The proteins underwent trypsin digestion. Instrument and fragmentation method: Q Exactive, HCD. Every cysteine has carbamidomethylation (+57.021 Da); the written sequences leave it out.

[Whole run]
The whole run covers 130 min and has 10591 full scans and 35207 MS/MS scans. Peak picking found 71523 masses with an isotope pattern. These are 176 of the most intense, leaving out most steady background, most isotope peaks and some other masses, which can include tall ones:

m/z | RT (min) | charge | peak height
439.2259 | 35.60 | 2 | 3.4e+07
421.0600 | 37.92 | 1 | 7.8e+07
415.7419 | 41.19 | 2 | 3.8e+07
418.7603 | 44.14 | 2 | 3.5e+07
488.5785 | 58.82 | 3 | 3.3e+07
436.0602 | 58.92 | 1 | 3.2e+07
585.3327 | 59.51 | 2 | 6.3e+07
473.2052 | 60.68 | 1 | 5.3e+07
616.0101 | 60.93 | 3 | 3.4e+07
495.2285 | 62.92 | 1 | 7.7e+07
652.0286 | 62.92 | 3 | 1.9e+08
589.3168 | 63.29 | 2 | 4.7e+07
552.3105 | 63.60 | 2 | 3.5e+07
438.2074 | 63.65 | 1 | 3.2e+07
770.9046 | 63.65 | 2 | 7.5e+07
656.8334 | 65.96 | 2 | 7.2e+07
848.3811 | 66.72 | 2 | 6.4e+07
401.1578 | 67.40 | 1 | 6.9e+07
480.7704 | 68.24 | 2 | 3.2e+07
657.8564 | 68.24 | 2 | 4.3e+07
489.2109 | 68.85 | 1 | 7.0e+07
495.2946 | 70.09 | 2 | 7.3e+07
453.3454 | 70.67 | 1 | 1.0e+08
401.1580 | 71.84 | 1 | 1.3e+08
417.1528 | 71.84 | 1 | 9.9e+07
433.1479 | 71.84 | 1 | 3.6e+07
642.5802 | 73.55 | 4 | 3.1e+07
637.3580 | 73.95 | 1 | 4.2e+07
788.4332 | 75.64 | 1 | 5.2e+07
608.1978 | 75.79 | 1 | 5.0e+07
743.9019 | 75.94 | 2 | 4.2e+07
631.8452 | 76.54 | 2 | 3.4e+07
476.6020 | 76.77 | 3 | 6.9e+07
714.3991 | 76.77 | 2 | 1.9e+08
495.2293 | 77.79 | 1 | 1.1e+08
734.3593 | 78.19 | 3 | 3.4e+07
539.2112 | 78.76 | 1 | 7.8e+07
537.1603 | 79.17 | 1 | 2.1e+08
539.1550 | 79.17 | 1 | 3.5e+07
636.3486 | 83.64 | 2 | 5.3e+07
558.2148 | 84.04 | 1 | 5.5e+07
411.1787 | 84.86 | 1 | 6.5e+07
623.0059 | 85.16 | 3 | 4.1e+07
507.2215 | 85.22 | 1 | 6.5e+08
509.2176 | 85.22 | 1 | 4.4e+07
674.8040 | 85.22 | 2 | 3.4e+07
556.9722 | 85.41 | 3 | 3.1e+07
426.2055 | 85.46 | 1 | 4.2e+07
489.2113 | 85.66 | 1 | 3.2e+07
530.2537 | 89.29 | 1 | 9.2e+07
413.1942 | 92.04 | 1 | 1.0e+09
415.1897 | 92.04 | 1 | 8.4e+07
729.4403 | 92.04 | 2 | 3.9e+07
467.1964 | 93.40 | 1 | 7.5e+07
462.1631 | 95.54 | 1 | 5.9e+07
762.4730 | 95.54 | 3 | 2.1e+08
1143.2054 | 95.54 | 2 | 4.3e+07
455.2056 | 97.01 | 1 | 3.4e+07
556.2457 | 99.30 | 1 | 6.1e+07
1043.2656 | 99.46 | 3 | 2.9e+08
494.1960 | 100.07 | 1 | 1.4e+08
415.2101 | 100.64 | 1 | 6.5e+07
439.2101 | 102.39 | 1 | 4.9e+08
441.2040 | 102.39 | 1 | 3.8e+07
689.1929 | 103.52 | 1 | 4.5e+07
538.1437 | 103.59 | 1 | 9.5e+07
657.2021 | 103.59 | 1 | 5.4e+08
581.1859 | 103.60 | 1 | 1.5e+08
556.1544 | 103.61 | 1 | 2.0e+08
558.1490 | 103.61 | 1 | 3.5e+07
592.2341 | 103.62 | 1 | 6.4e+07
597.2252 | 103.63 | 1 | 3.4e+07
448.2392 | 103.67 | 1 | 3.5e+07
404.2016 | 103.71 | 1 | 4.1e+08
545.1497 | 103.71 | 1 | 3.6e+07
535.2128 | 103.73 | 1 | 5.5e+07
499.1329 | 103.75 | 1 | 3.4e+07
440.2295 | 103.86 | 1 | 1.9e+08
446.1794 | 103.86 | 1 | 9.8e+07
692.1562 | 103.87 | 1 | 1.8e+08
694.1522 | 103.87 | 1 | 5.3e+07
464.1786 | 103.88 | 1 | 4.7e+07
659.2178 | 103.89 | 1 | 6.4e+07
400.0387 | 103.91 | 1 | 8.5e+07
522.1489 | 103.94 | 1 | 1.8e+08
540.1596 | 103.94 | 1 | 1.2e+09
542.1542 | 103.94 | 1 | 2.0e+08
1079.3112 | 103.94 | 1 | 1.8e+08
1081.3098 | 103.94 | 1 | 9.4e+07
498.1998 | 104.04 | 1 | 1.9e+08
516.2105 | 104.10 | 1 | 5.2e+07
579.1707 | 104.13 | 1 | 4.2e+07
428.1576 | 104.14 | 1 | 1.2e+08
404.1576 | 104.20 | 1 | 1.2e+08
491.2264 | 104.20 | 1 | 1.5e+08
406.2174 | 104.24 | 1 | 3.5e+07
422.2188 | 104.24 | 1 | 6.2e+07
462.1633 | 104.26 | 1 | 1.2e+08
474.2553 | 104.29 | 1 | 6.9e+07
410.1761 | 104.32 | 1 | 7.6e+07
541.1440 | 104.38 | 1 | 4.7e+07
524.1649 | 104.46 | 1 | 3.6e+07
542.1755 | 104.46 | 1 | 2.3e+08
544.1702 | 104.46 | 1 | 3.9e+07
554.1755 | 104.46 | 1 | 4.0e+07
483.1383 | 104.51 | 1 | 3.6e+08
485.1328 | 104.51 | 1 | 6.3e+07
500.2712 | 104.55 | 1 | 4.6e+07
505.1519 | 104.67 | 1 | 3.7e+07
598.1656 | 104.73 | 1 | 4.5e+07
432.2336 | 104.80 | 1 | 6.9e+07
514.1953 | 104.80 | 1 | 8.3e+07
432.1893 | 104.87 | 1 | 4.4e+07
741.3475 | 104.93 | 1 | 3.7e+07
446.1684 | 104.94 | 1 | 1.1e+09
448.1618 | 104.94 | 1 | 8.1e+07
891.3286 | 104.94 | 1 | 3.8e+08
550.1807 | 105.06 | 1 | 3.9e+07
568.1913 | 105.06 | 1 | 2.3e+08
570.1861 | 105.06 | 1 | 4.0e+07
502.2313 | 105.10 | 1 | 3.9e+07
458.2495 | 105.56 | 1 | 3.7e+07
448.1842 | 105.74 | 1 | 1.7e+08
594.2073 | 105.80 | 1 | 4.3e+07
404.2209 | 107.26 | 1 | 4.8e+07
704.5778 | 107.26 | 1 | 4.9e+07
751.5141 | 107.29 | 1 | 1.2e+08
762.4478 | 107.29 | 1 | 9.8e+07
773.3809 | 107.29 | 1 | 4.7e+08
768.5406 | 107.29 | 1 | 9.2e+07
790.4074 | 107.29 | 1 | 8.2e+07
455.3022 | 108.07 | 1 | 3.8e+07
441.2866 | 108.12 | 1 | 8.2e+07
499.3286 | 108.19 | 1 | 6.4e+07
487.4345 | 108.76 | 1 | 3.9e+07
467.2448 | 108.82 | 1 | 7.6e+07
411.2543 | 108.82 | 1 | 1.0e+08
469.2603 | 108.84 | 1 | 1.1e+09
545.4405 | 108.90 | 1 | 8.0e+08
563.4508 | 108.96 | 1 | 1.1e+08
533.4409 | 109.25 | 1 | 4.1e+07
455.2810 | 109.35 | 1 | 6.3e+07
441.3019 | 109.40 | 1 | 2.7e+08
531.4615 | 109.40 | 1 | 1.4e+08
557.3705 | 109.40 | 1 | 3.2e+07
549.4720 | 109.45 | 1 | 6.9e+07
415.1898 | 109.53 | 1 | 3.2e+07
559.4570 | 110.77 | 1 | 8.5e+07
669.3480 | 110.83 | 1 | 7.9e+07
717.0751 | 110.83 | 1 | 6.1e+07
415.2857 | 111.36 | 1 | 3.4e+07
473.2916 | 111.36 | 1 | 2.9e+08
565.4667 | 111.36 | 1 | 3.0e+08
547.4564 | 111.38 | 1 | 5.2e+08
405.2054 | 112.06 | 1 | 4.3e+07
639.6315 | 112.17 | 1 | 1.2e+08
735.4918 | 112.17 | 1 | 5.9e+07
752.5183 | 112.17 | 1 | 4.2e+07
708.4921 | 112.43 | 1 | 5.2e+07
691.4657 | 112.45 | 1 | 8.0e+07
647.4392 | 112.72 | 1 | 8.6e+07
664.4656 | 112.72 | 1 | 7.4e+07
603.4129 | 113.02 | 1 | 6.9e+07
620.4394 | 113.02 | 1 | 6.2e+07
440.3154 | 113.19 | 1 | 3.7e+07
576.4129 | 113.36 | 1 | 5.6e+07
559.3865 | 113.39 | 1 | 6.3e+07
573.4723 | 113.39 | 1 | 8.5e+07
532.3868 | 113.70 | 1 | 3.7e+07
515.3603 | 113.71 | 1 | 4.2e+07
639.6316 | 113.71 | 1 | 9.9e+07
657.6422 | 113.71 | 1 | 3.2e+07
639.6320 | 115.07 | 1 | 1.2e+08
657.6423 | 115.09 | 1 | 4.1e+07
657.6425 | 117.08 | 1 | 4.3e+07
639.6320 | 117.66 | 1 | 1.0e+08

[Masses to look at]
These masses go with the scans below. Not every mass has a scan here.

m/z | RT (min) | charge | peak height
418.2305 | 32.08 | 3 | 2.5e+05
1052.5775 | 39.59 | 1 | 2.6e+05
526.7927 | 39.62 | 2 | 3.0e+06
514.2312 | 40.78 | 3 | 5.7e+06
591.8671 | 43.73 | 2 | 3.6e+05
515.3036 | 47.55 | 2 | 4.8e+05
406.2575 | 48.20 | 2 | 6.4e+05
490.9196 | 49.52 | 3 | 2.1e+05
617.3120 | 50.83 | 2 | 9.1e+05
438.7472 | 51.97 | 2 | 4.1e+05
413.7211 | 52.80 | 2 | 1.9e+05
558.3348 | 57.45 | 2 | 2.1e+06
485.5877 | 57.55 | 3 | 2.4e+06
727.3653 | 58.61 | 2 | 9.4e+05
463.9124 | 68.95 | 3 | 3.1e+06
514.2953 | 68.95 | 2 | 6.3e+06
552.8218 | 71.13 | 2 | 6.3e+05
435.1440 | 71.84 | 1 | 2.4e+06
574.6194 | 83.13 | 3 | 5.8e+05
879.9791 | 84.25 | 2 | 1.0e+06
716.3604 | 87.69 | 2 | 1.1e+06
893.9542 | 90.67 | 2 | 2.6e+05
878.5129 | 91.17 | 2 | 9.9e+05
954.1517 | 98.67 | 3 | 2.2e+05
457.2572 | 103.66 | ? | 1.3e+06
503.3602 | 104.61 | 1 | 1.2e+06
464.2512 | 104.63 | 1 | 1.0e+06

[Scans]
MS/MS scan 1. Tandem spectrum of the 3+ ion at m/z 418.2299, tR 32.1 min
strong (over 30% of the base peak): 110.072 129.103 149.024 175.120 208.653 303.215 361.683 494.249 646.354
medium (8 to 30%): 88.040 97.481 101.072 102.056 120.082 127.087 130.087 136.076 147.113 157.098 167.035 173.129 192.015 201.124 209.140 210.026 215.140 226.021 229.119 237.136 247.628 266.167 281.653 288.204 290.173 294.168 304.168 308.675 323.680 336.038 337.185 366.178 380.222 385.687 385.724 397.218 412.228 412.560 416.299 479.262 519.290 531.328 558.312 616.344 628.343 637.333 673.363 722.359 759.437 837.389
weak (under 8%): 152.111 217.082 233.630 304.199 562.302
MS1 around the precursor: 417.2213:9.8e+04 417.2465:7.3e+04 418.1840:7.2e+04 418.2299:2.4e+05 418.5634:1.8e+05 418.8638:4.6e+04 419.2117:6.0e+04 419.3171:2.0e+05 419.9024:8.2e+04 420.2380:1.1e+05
Marked peaks:
88.040	immonium D
102.056	immonium E
110.072	immonium H
129.103	y1-H2O
130.087	y1-NH3
147.113	y1
152.111	y2^2
209.140	a2
237.136	b2
281.653	b5-H2O^2
303.215	y2
308.675	y5^2
337.185	y6^2
366.178	b3
412.228	precursor-H2O^3
412.560	precursor-H2O^3 isotope
479.262	b4
519.290	y4
558.312	y10^2
562.302	b5-H2O
616.344	y5
637.333	b6
673.363	y6
Proposed sequence: HVEITGPTDRK [good]

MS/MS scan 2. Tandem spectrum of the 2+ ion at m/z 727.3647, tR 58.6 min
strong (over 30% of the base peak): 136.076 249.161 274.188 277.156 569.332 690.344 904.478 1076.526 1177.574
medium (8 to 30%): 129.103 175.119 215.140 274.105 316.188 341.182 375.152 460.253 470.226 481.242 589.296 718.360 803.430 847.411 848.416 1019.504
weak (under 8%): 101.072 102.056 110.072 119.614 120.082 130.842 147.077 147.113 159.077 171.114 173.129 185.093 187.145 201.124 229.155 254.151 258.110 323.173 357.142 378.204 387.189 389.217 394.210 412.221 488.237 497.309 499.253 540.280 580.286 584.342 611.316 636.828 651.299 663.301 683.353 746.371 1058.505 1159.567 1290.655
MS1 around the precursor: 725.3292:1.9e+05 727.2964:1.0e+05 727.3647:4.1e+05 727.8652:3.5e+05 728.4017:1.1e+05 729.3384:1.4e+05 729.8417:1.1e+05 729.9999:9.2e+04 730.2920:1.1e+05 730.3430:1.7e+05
Marked peaks:
102.056	immonium E
136.076	immonium Y
159.077	internal TG
175.119	y1
187.145	internal LT-CO
215.140	internal LT
249.161	a2
274.105	internal TGD
274.188	y2
277.156	b2
316.188	internal TIT
375.152	internal TGDT
378.204	b3
387.189	internal LTGD
389.217	y3
460.253	y4
580.286	y11-H2O^2
589.296	y5
636.828	y12-H2O^2
651.299	b6
690.344	y6
718.360	precursor-H2O^2
746.371	b7-H2O
803.430	y7
904.478	y8
1019.504	y9
1058.505	y10-H2O
1076.526	y10
1159.567	y11-H2O
1177.574	y11
1290.655	y12
Proposed sequence: YLTGDTITEADVR [firm]

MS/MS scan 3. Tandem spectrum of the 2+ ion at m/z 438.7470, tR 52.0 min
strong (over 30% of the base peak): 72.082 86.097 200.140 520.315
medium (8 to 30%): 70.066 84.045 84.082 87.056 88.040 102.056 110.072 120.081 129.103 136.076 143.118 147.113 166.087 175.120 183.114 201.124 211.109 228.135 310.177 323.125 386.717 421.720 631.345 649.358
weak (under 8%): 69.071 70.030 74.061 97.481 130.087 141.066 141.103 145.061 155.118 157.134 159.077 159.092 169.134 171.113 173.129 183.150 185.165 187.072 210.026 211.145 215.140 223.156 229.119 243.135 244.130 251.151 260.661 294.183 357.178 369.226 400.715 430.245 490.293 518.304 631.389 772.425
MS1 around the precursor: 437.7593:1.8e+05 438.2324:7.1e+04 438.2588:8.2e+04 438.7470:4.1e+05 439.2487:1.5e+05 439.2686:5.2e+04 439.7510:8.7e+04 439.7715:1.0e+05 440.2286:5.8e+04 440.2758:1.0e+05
Marked peaks:
70.066	immonium P
84.045	immonium E-H2O
84.082	immonium K-NH3
86.097	immonium L/I
87.056	a1
102.056	immonium E
129.103	y1-H2O
130.087	y1-NH3
136.076	immonium Y
147.113	y1
183.150	internal PI-CO
200.140	a2
211.109	b2-NH3
211.145	internal PI
215.140	internal LE-CO
228.135	b2
243.135	internal LE
260.661	y4^2
310.177	y2
357.178	b3
520.315	y4
631.345	y5-H2O
649.358	y5
Proposed sequence: NLEPIYK [good]

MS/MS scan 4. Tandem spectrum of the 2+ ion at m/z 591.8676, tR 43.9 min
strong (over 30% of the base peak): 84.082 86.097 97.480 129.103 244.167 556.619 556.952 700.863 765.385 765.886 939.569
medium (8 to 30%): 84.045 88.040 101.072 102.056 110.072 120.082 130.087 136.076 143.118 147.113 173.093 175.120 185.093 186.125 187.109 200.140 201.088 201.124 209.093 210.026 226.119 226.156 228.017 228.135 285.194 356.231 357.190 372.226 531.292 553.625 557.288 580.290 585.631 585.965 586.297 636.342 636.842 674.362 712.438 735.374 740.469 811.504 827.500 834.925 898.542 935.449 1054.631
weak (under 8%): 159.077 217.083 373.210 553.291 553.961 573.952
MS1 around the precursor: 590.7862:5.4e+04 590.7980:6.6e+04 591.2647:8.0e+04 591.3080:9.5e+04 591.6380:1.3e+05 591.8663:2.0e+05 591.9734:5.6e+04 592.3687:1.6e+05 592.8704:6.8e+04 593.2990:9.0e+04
Marked peaks:
84.045	immonium Q-NH3
84.082	immonium K-NH3
86.097	immonium L/I
101.072	immonium Q
129.103	y1-H2O
130.087	y1-NH3
147.113	y1
186.125	b2
226.156	y2-H2O
228.135	internal GVA
244.167	y2
285.194	b3
356.231	b4
372.226	y3
712.438	b8
740.469	y7
811.504	b9
827.500	y8
898.542	y9
939.569	b10
1054.631	y11
Proposed sequence: KGVASGVLVQPK [firm]

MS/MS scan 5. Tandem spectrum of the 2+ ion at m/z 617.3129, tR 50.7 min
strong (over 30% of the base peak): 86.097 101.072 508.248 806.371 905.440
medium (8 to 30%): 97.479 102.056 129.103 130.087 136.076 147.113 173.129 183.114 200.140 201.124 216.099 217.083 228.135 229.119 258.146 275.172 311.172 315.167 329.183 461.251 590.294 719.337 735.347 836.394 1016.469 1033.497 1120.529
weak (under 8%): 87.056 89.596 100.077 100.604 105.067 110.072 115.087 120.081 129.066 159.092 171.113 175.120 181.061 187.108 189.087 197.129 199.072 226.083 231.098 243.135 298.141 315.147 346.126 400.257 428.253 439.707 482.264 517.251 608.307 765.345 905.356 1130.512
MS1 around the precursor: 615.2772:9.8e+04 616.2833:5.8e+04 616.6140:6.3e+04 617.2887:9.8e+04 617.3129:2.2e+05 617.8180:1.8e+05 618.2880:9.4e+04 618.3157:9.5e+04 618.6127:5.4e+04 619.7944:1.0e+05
Marked peaks:
86.097	immonium L/I
101.072	immonium Q
102.056	immonium E
129.103	y1-H2O
130.087	y1-NH3
147.113	y1
159.092	immonium W
173.129	a2
183.114	b2-H2O
187.108	internal VS
189.087	internal SE-CO
199.072	internal SE-H2O
200.140	internal QV-CO
201.124	b2
216.099	internal SQ
217.083	internal SE
228.135	internal QV
258.146	y2-NH3
275.172	y2
311.172	b3-H2O
315.147	internal WQ
315.167	internal SQV
329.183	b3
346.126	internal SEE
400.257	a4
428.253	b4
461.251	y3
508.248	y8-H2O^2
517.251	y8^2
590.294	y4
608.307	precursor-H2O^2
719.337	y5
806.371	y6
905.440	y7
1016.469	y8-NH3
1033.497	y8
1120.529	y9
Proposed sequence: LSQVSEEWQK [firm]

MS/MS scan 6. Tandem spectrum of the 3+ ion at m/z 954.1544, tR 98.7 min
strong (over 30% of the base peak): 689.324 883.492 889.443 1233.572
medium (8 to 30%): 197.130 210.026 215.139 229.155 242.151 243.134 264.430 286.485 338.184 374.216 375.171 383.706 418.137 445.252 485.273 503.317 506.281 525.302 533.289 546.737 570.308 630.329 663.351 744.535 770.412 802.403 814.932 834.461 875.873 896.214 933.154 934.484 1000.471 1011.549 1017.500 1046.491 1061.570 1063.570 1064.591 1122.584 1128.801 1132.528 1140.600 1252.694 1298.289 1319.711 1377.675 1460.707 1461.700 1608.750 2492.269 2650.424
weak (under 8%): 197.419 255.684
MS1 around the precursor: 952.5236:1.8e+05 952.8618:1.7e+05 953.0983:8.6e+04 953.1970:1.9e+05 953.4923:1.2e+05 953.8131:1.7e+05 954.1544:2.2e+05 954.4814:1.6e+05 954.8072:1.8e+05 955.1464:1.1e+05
Marked peaks:
197.130	internal IT-H2O
215.139	internal IT
242.151	internal LQ
374.216	y3
375.171	internal IM(ox)N
445.252	y4
485.273	b4
506.281	b9^2
570.308	b10^2
689.324	y6
770.412	b7
802.403	y7
883.492	b8
889.443	y8
1000.471	y9-NH3
1011.549	b9
1017.500	y9
1122.584	b10-NH3
1132.528	y10
1233.572	y11
1252.694	b11
1460.707	y13
1461.700	y13 isotope
Proposed sequence: KQDIGDILQQIM(ox)NITDQSLDEAQAR isolated at M+1 [good]

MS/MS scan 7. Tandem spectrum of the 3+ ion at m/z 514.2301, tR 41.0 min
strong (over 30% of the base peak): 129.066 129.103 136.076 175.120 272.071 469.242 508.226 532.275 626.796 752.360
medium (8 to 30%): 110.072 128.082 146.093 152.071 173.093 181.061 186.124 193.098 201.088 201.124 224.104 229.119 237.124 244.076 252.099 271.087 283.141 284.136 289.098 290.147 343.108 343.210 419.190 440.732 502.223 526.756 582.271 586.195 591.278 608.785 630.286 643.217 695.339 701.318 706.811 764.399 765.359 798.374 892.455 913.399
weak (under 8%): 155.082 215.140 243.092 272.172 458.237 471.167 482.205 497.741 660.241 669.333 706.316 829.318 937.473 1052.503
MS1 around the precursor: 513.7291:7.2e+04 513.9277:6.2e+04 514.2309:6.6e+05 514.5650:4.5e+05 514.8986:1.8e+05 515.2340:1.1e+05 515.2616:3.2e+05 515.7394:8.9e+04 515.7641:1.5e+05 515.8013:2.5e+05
Marked peaks:
136.076	immonium Y
173.093	internal AE-CO
175.120	y1
186.124	internal GK
201.088	internal AE
271.087	b2-H2O
272.071	b2-NH3
289.098	b2
290.147	y2
343.108	b3-NH3
419.190	y3
440.732	y7^2
469.242	y8^2
471.167	b4-H2O
508.226	precursor-H2O^3
526.756	y9^2
532.275	y4
582.271	y10-H2O^2
586.195	b5-H2O
591.278	y10^2
626.796	y11^2
643.217	b6-H2O
695.339	y5
706.811	y12^2
752.360	y6
829.318	b8-NH3
937.473	y8
1052.503	y9
Proposed sequence: QCAEDGKGYLEDR [firm]

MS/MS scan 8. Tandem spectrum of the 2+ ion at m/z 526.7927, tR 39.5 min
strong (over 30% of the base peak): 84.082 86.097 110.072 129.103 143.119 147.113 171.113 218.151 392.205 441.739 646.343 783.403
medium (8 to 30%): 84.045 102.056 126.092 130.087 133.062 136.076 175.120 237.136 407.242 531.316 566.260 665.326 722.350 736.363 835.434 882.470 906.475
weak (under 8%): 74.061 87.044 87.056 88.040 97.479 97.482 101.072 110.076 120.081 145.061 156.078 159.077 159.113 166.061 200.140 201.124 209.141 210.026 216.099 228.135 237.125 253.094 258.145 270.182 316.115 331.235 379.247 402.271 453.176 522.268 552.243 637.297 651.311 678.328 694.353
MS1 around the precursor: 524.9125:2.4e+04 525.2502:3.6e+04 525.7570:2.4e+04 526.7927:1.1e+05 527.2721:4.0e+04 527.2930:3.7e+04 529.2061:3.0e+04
Marked peaks:
84.045	immonium E-H2O
84.082	immonium K-NH3
86.097	immonium L/I
88.040	immonium D
102.056	immonium E
110.072	immonium H
129.103	y1-H2O
130.087	y1-NH3
143.119	a2
147.113	y1
171.113	b2
200.140	y2-H2O
201.124	y2-NH3
209.141	internal VH-CO
218.151	y2
237.136	internal VH
253.094	internal HD
270.182	b3
316.115	internal DEA
331.235	y3
379.247	a4
392.205	y7^2
402.271	y4
407.242	b4
441.739	y8^2
453.176	internal HDEA
522.268	b5
531.316	y5
646.343	y6
651.311	b6
694.353	a7
722.350	b7
783.403	y7
835.434	b8
882.470	y8
906.475	b9
Proposed sequence: GIVHDEALAK [firm]

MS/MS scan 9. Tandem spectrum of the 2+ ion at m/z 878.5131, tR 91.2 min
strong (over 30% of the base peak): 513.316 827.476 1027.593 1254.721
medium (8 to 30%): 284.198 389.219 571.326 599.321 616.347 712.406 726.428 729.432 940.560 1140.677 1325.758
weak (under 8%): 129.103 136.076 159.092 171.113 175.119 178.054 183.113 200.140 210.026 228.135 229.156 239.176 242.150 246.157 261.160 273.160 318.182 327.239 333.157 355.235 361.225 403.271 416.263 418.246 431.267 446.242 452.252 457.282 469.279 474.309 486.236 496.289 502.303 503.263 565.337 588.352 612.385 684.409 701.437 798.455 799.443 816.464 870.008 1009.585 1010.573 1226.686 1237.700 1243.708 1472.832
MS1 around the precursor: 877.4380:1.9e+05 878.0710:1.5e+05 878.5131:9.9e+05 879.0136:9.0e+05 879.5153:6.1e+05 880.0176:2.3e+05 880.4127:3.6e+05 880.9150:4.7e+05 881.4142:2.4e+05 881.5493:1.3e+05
Marked peaks:
171.113	b2
175.119	y1
200.140	internal NI-CO
228.135	internal NI
242.150	internal GLA
246.157	y2
261.160	internal LF
284.198	b3
318.182	internal GLF
333.157	internal FAN
389.219	internal GLFA
403.271	a4
416.263	y4
431.267	b4
446.242	internal LFAN
474.309	a5
496.289	y5-NH3
502.303	b5
513.316	y5
588.352	a6
599.321	b6-NH3
612.385	y6
616.347	b6
701.437	a7
712.406	b7-NH3
726.428	y7
729.432	b7
798.455	b8-H2O
799.443	b8-NH3
816.464	b8
827.476	y8
940.560	y9
1009.585	y10-H2O
1010.573	y10-NH3
1027.593	y10
1140.677	y11
1226.686	b12-NH3
1237.700	y12-NH3
1243.708	b12
1254.721	y12
1325.758	y13
1472.832	y14
Proposed sequence: IGLFANISLTNVPGLAR [firm]

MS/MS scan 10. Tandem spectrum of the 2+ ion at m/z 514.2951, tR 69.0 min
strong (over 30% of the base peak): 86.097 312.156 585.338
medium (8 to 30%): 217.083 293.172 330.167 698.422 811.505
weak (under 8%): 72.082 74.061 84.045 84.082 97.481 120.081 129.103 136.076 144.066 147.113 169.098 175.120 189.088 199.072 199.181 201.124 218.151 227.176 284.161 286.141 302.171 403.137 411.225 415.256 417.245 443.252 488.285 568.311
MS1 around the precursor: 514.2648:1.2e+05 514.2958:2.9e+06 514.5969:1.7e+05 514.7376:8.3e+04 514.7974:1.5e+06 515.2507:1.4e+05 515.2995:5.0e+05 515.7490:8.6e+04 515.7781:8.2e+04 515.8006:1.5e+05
Marked peaks:
74.061	immonium T
84.045	immonium E-H2O
86.097	immonium L/I
169.098	internal PA
175.120	y1
189.088	a2
199.072	b2-H2O
199.181	internal LI-CO
217.083	b2
227.176	internal LI
293.172	y5^2
302.171	a3
312.156	b3-H2O
330.167	b3
411.225	internal PALE
415.256	a4
417.245	y3
443.252	b4
488.285	y4
568.311	y5-NH3
585.338	y5
698.422	y6
811.505	y7
Proposed sequence: DTLIPALER [firm]

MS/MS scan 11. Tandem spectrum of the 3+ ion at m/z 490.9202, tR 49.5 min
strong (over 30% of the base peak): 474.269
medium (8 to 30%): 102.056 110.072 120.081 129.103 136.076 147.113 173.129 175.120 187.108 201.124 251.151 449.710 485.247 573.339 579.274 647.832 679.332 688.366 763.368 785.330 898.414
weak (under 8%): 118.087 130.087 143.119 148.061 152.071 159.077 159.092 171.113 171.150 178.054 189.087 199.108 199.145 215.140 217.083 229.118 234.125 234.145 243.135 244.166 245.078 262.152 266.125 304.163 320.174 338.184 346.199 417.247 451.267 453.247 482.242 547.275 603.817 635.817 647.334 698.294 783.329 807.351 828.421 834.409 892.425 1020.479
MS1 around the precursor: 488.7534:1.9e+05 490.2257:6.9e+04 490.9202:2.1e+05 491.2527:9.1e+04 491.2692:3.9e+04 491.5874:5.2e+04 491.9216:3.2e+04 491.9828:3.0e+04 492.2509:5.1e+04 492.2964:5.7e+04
Marked peaks:
102.056	immonium E
110.072	immonium H
143.119	internal GL-CO
171.113	internal GL
173.129	a2
175.120	y1
201.124	b2
215.140	internal LE-CO
243.135	internal LE
251.151	internal IH
266.125	internal HQ
304.163	y2
320.174	internal SIH-H2O
338.184	internal SIH
417.247	y3
449.710	b8^2
451.267	b4
474.269	y4
485.247	precursor-NH3^3
547.275	y10-CH4SO^2
573.339	y5
579.274	y10^2
603.817	y11-CH4SO^2
635.817	y11^2
647.334	y12-CH4SO^2
647.832	y12-CH4SO^2 isotope
679.332	y12^2
688.366	y6
828.421	y8-CH4SO
834.409	b8-CH4SO
892.425	y8
898.414	b8
1020.479	y9
Proposed sequence: LSIHQGM(ox)DVGLER [firm]

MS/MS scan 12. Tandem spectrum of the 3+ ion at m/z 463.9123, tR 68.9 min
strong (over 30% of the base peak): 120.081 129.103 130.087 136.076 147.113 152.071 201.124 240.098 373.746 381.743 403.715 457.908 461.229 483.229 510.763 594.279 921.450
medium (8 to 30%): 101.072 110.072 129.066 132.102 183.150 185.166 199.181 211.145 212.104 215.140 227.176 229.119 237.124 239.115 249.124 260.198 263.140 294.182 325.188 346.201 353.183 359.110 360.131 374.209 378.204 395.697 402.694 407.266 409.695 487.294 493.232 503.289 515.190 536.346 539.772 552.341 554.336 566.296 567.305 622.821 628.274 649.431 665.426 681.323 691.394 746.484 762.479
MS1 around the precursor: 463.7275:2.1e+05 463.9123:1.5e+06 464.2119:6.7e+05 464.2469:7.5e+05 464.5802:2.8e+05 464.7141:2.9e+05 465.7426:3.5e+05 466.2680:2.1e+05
Marked peaks:
101.072	a1
110.072	immonium H
120.081	immonium F
129.103	y1-H2O
130.087	y1-NH3
147.113	y1
239.115	b2-H2O
240.098	b2-NH3
294.182	y2
346.201	y5^2
353.183	b3-NH3
403.715	y6^2
407.266	y3
409.695	b7-H2O^2
457.908	precursor-H2O^3
461.229	y7^2
483.229	b8-H2O^2
510.763	y8^2
515.190	internal N(deam)DHF
539.772	b9-H2O^2
554.336	y4
566.296	b5-H2O
567.305	y9^2
622.821	y10-NH3^2
681.323	b6-H2O
691.394	y5
921.450	y7
Proposed sequence: QQLVN(deam)DHFLFK [firm]

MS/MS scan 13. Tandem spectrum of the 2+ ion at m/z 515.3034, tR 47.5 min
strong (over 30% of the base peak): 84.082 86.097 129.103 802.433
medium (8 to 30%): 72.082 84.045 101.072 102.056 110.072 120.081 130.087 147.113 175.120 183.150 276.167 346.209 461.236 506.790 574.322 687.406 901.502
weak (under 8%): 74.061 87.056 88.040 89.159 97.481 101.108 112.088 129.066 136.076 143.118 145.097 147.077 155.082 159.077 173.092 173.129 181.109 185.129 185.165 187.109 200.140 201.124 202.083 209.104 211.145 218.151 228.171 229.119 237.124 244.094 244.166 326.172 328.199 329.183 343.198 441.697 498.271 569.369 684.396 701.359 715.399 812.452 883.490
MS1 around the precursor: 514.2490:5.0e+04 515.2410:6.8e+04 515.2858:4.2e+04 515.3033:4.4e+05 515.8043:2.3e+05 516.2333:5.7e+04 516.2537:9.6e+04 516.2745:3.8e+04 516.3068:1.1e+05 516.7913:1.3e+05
Marked peaks:
72.082	immonium V
84.045	immonium Q-NH3
84.082	immonium K-NH3
86.097	immonium L/I
88.040	immonium D
101.072	immonium Q
101.108	a1
129.103	y1-H2O
130.087	y1-NH3
147.113	y1
200.140	y2-H2O
201.124	y2-NH3
211.145	b2-NH3
218.151	y2
228.171	b2
229.119	internal DL
244.094	internal DQ
326.172	b3-NH3
328.199	y3-H2O
329.183	y3-NH3
343.198	b3
346.209	y3
461.236	y4
506.790	precursor-NH3^2
569.369	b5
574.322	y5
684.396	b6
687.406	y6
802.433	y7
812.452	b7
883.490	b8
901.502	y8
Proposed sequence: KVDLLDQAK [firm]

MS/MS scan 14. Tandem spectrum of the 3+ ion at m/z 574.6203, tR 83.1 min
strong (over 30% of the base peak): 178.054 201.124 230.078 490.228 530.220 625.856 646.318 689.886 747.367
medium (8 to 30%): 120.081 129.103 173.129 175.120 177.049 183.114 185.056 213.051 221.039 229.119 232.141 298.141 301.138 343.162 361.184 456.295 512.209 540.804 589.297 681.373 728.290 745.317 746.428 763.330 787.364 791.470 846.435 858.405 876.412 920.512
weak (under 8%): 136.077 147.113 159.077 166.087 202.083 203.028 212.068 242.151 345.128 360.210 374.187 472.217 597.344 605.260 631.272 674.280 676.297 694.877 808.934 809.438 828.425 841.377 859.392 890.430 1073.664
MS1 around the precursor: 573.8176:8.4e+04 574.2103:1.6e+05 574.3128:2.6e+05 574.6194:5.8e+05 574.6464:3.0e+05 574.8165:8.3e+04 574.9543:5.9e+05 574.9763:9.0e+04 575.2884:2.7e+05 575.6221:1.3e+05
Marked peaks:
120.081	immonium F
159.077	internal AS
175.120	y1
201.124	a2
202.083	internal DN-CO
229.119	b2
230.078	internal DN
232.141	y2
361.184	y3
374.187	y7^2
472.217	y4-H2O
490.228	y4
589.297	y5
605.260	b5
646.318	y6
676.297	b6
745.317	b7-H2O
747.367	y7
763.330	b7
828.425	y8-H2O
846.435	y8
858.405	b8-H2O
859.392	b8-NH3
876.412	b8
Proposed sequence: LDDNFASIVTGVEEGR [firm]

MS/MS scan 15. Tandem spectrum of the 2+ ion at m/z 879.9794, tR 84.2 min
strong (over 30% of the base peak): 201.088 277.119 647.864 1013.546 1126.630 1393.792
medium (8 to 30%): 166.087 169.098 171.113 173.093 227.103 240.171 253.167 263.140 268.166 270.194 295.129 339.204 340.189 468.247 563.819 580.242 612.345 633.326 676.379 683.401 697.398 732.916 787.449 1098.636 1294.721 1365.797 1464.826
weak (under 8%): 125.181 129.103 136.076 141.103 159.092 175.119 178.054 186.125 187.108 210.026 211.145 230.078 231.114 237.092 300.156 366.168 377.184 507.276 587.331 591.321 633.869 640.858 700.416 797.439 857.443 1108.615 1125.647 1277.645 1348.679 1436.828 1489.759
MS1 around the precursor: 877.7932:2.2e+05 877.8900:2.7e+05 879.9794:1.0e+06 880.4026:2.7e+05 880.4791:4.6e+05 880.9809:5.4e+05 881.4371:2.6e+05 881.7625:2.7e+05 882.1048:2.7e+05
Marked peaks:
136.076	immonium Y
141.103	internal PA-CO
166.087	y1
169.098	internal PA
171.113	internal AV
173.093	internal AE-CO
201.088	internal AE
211.145	internal LP
227.103	internal PE
253.167	b2-NH3
268.166	internal PAV
270.194	b2
277.119	y2-H2O
295.129	y2
300.156	internal VAE
339.204	internal PAVA
340.189	internal PEL
366.168	y3
468.247	internal PAVAE
507.276	b9^2
563.819	b10^2
587.331	b5
612.345	b11^2
633.326	y6
647.864	b12^2
697.398	b13^2
700.416	b6
732.916	b14^2
787.449	b7
797.439	b15^2
857.443	y8-H2O
1013.546	b9
1098.636	a10
1108.615	b10-H2O
1126.630	b10
1294.721	b12
1365.797	a13
1393.792	b13
1436.828	a14
1464.826	b14
1489.759	y14
Proposed sequence: IRPGYLSPELPAVAEF [firm]

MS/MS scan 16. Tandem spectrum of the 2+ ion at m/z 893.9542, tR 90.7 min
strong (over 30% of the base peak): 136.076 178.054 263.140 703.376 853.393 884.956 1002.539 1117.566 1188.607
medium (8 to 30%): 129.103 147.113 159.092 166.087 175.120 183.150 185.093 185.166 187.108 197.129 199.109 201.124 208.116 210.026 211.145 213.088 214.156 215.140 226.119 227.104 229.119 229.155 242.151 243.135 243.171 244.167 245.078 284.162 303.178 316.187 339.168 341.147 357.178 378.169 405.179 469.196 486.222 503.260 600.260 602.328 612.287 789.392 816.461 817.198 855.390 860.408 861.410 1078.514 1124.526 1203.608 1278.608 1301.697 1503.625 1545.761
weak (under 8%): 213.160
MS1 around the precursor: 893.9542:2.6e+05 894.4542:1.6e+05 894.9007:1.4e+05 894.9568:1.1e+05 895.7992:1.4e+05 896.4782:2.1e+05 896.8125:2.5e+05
Marked peaks:
159.092	immonium W
175.120	y1
214.156	a2
242.151	b2
303.178	y2
339.168	b3-H2O
357.178	b3
469.196	b4-NH3
486.222	b4
503.260	y4
602.328	y5
703.376	y6
816.461	y7
884.956	precursor-H2O^2
1002.539	y8
1117.566	y9
1188.607	y10
1301.697	y11
1545.761	y13
Proposed sequence: QIDELADWLTVAEQR [firm]

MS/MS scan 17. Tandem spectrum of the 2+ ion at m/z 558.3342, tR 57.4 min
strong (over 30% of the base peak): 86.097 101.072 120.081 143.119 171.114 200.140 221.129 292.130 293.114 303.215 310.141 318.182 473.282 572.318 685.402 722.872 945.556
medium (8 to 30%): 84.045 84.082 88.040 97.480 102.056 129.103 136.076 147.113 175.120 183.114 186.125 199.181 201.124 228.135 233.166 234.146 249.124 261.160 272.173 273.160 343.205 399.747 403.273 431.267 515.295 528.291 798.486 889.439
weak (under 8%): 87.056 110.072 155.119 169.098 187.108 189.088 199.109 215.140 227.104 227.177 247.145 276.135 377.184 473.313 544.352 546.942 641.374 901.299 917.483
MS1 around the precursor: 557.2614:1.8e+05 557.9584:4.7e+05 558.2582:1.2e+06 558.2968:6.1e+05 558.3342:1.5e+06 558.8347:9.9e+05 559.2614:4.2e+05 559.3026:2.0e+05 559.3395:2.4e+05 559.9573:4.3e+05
Marked peaks:
84.082	immonium K-NH3
86.097	immonium L/I
88.040	immonium D
120.081	immonium F
143.119	a2
171.114	b2
175.120	y1
199.181	internal II-CO
227.177	internal II
233.166	internal FI-CO
247.145	internal VF
261.160	internal FI
303.215	y2
318.182	b3
343.205	y6^2
399.747	y7^2
403.273	a4
431.267	b4
473.282	y8^2
473.313	internal VFII
515.295	y4
544.352	b5
572.318	y5
685.402	y6
798.486	y7
945.556	y8
Proposed sequence: AVFIIGPDKR [firm]

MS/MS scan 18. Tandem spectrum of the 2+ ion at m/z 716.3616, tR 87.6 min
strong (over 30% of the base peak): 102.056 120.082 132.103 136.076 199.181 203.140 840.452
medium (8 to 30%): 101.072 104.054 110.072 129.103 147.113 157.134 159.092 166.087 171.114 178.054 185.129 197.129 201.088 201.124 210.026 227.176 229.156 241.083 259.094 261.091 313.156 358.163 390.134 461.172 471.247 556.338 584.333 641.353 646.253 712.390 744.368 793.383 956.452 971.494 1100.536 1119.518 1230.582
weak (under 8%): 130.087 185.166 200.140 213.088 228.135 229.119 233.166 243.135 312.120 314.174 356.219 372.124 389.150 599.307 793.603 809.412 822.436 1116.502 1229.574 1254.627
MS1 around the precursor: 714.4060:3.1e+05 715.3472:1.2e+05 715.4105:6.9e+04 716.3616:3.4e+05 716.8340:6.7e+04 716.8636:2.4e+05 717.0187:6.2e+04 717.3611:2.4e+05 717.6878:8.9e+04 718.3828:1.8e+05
Marked peaks:
101.072	immonium Q
102.056	immonium E
104.054	immonium M
132.103	y1
185.129	y2-H2O
199.181	a2
203.140	y2
227.176	b2
314.174	y3-H2O
356.219	b3
358.163	internal LED
372.124	internal MEE-H2O
389.150	internal QME
390.134	internal MEE
461.172	internal MEEA
471.247	b4
556.338	a5
584.333	b5
641.353	b6
712.390	b7
822.436	b8-H2O
840.452	b8
971.494	b9
1100.536	b10
1229.574	b11
1230.582	b11 isotope
Proposed sequence: ILEDLGAQMEEAL [firm]

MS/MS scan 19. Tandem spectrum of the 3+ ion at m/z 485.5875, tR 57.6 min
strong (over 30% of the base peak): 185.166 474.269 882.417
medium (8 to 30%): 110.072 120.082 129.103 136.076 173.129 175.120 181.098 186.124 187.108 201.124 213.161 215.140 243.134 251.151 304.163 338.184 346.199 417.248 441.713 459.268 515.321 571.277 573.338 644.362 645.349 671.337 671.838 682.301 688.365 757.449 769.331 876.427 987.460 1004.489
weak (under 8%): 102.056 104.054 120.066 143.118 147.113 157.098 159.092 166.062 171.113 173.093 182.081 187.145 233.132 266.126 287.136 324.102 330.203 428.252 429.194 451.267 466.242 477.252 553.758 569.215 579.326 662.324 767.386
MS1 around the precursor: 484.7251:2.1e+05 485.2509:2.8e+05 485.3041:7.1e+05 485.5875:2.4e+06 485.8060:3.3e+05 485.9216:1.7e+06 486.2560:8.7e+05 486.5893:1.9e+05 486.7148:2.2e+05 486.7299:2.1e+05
Against scan 11, the neutral mass is about 16.00 Da lighter. Shared peaks include that scan's b2, b4, y1, y2, y3, y4, y5 and y6. Shifted by that mass, divided by the ion's charge: that scan's b8 to 882.417, b8^2 to 441.713, y8 to 876.427, y9 to 1004.489, y10^2 to 571.277.
Marked peaks:
102.056	immonium E
104.054	immonium M
110.072	immonium H
129.103	internal VG-CO
143.118	internal GL-CO
157.098	internal VG
171.113	internal GL
173.129	a2
175.120	y1
201.124	b2
215.140	internal LE-CO
243.134	internal LE
251.151	internal IH
266.126	internal HQ
287.136	y2-NH3
304.163	y2
338.184	internal SIH
417.248	y3
441.713	b8^2
451.267	b4
466.242	internal SIHQ
474.269	y4
571.277	y10^2
573.338	y5
579.326	b5
662.324	y12-H2O^2
671.337	y12^2
671.838	y12^2 isotope
688.365	y6
767.386	b7
876.427	y8
882.417	b8
987.460	y9-NH3
1004.489	y9
Proposed sequence: LSIHQGMDVGLER [firm]

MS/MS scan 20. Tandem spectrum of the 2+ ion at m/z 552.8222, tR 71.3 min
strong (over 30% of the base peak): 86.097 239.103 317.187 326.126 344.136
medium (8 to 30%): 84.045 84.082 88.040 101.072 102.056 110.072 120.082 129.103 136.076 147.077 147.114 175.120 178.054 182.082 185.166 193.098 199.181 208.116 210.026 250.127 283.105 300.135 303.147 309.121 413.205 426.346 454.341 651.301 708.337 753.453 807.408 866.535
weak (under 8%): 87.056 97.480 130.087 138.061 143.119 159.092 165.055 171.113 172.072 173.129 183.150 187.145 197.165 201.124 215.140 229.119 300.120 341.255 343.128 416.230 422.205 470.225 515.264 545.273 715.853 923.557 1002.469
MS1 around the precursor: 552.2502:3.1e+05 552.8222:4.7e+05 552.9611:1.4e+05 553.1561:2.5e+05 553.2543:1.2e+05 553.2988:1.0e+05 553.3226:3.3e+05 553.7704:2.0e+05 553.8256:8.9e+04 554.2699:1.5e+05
Marked peaks:
84.082	immonium K-NH3
86.097	immonium L/I
88.040	immonium D
136.076	immonium Y
182.082	y1
239.103	y2
300.120	internal PSD
341.255	b3
413.205	internal IPSD
426.346	a4
454.341	b4
470.225	internal PSDLG
651.301	y6
753.453	b7
866.535	b8
923.557	b9
Proposed sequence: KLVIPSDLGY [firm]

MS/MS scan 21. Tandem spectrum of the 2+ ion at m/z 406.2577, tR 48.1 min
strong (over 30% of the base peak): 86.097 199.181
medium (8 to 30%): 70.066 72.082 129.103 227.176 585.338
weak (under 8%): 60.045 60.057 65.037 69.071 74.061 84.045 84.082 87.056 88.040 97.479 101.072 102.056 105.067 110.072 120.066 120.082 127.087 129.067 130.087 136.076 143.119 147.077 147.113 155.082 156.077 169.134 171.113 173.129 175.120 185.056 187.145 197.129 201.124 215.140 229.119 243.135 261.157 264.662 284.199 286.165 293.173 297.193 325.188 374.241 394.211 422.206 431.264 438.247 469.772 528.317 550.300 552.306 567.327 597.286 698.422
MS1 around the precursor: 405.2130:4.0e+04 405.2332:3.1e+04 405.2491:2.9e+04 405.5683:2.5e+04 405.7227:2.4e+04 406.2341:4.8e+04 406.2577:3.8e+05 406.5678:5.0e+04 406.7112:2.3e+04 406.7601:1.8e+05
Marked peaks:
70.066	immonium P
84.082	immonium K-NH3
86.097	immonium L/I
87.056	immonium N
127.087	internal GP-CO
129.103	y1-H2O
130.087	y1-NH3
143.119	internal LG-CO
147.113	y1
155.082	internal GP
171.113	internal LG
199.181	a2
227.176	b2
261.157	y2
264.662	y5^2
284.199	b3
293.173	y6^2
325.188	internal LGPG
374.241	y3
431.264	y4
528.317	y5
585.338	y6
698.422	y7
Proposed sequence: LLGPGLNK [tentative]; ILGPGLNK [tentative]
Leucine and isoleucine cannot be told apart here.

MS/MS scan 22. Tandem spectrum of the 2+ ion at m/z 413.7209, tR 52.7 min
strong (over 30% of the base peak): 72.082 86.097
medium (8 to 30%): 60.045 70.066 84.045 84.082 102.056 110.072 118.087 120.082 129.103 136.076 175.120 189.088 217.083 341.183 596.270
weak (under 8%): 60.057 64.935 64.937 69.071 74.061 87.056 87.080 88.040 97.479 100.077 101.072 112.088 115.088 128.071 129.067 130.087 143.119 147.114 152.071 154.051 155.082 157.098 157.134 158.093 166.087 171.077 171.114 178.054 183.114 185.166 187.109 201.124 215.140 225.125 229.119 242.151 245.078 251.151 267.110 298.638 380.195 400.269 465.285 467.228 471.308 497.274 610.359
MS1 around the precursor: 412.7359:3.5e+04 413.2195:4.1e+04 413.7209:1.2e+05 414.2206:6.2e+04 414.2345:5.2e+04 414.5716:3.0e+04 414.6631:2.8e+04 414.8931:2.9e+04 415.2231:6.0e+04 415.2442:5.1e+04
Marked peaks:
60.045	a1
72.082	immonium V
84.045	immonium E-H2O
86.097	immonium L/I
100.077	y1-H2O
102.056	immonium E
110.072	immonium H
118.087	y1
189.088	a2
217.083	b2
251.151	internal IH
267.110	internal HE
298.638	b5^2
380.195	internal EIH
467.228	b4
497.274	y4
596.270	b5
610.359	y5
Proposed sequence: SEIHEIV [tentative]

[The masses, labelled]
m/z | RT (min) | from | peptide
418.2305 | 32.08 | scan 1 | HVEITGPTDRK
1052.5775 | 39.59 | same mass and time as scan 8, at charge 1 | GIVHDEALAK
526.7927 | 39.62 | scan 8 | GIVHDEALAK
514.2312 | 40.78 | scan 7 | QCAEDGKGYLEDR
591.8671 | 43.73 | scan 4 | KGVASGVLVQPK
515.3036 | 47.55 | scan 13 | KVDLLDQAK
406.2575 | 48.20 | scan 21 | LLGPGLNK (I or L uncertain)
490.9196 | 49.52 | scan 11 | LSIHQGM(ox)DVGLER
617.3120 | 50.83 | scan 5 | LSQVSEEWQK
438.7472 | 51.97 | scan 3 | NLEPIYK
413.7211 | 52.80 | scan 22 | SEIHEIV (uncertain)
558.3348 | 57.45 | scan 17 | AVFIIGPDKR
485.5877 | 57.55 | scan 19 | LSIHQGMDVGLER
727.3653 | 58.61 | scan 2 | YLTGDTITEADVR
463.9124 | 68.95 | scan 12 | QQLVN(deam)DHFLFK
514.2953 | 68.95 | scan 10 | DTLIPALER
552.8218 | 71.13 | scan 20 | KLVIPSDLGY
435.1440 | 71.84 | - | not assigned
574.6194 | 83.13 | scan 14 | LDDNFASIVTGVEEGR
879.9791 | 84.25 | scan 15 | IRPGYLSPELPAVAEF
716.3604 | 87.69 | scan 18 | ILEDLGAQMEEAL
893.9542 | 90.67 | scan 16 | QIDELADWLTVAEQR
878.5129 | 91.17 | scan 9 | IGLFANISLTNVPGLAR
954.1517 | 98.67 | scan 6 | KQDIGDILQQIM(ox)NITDQSLDEAQAR isolated at M+1
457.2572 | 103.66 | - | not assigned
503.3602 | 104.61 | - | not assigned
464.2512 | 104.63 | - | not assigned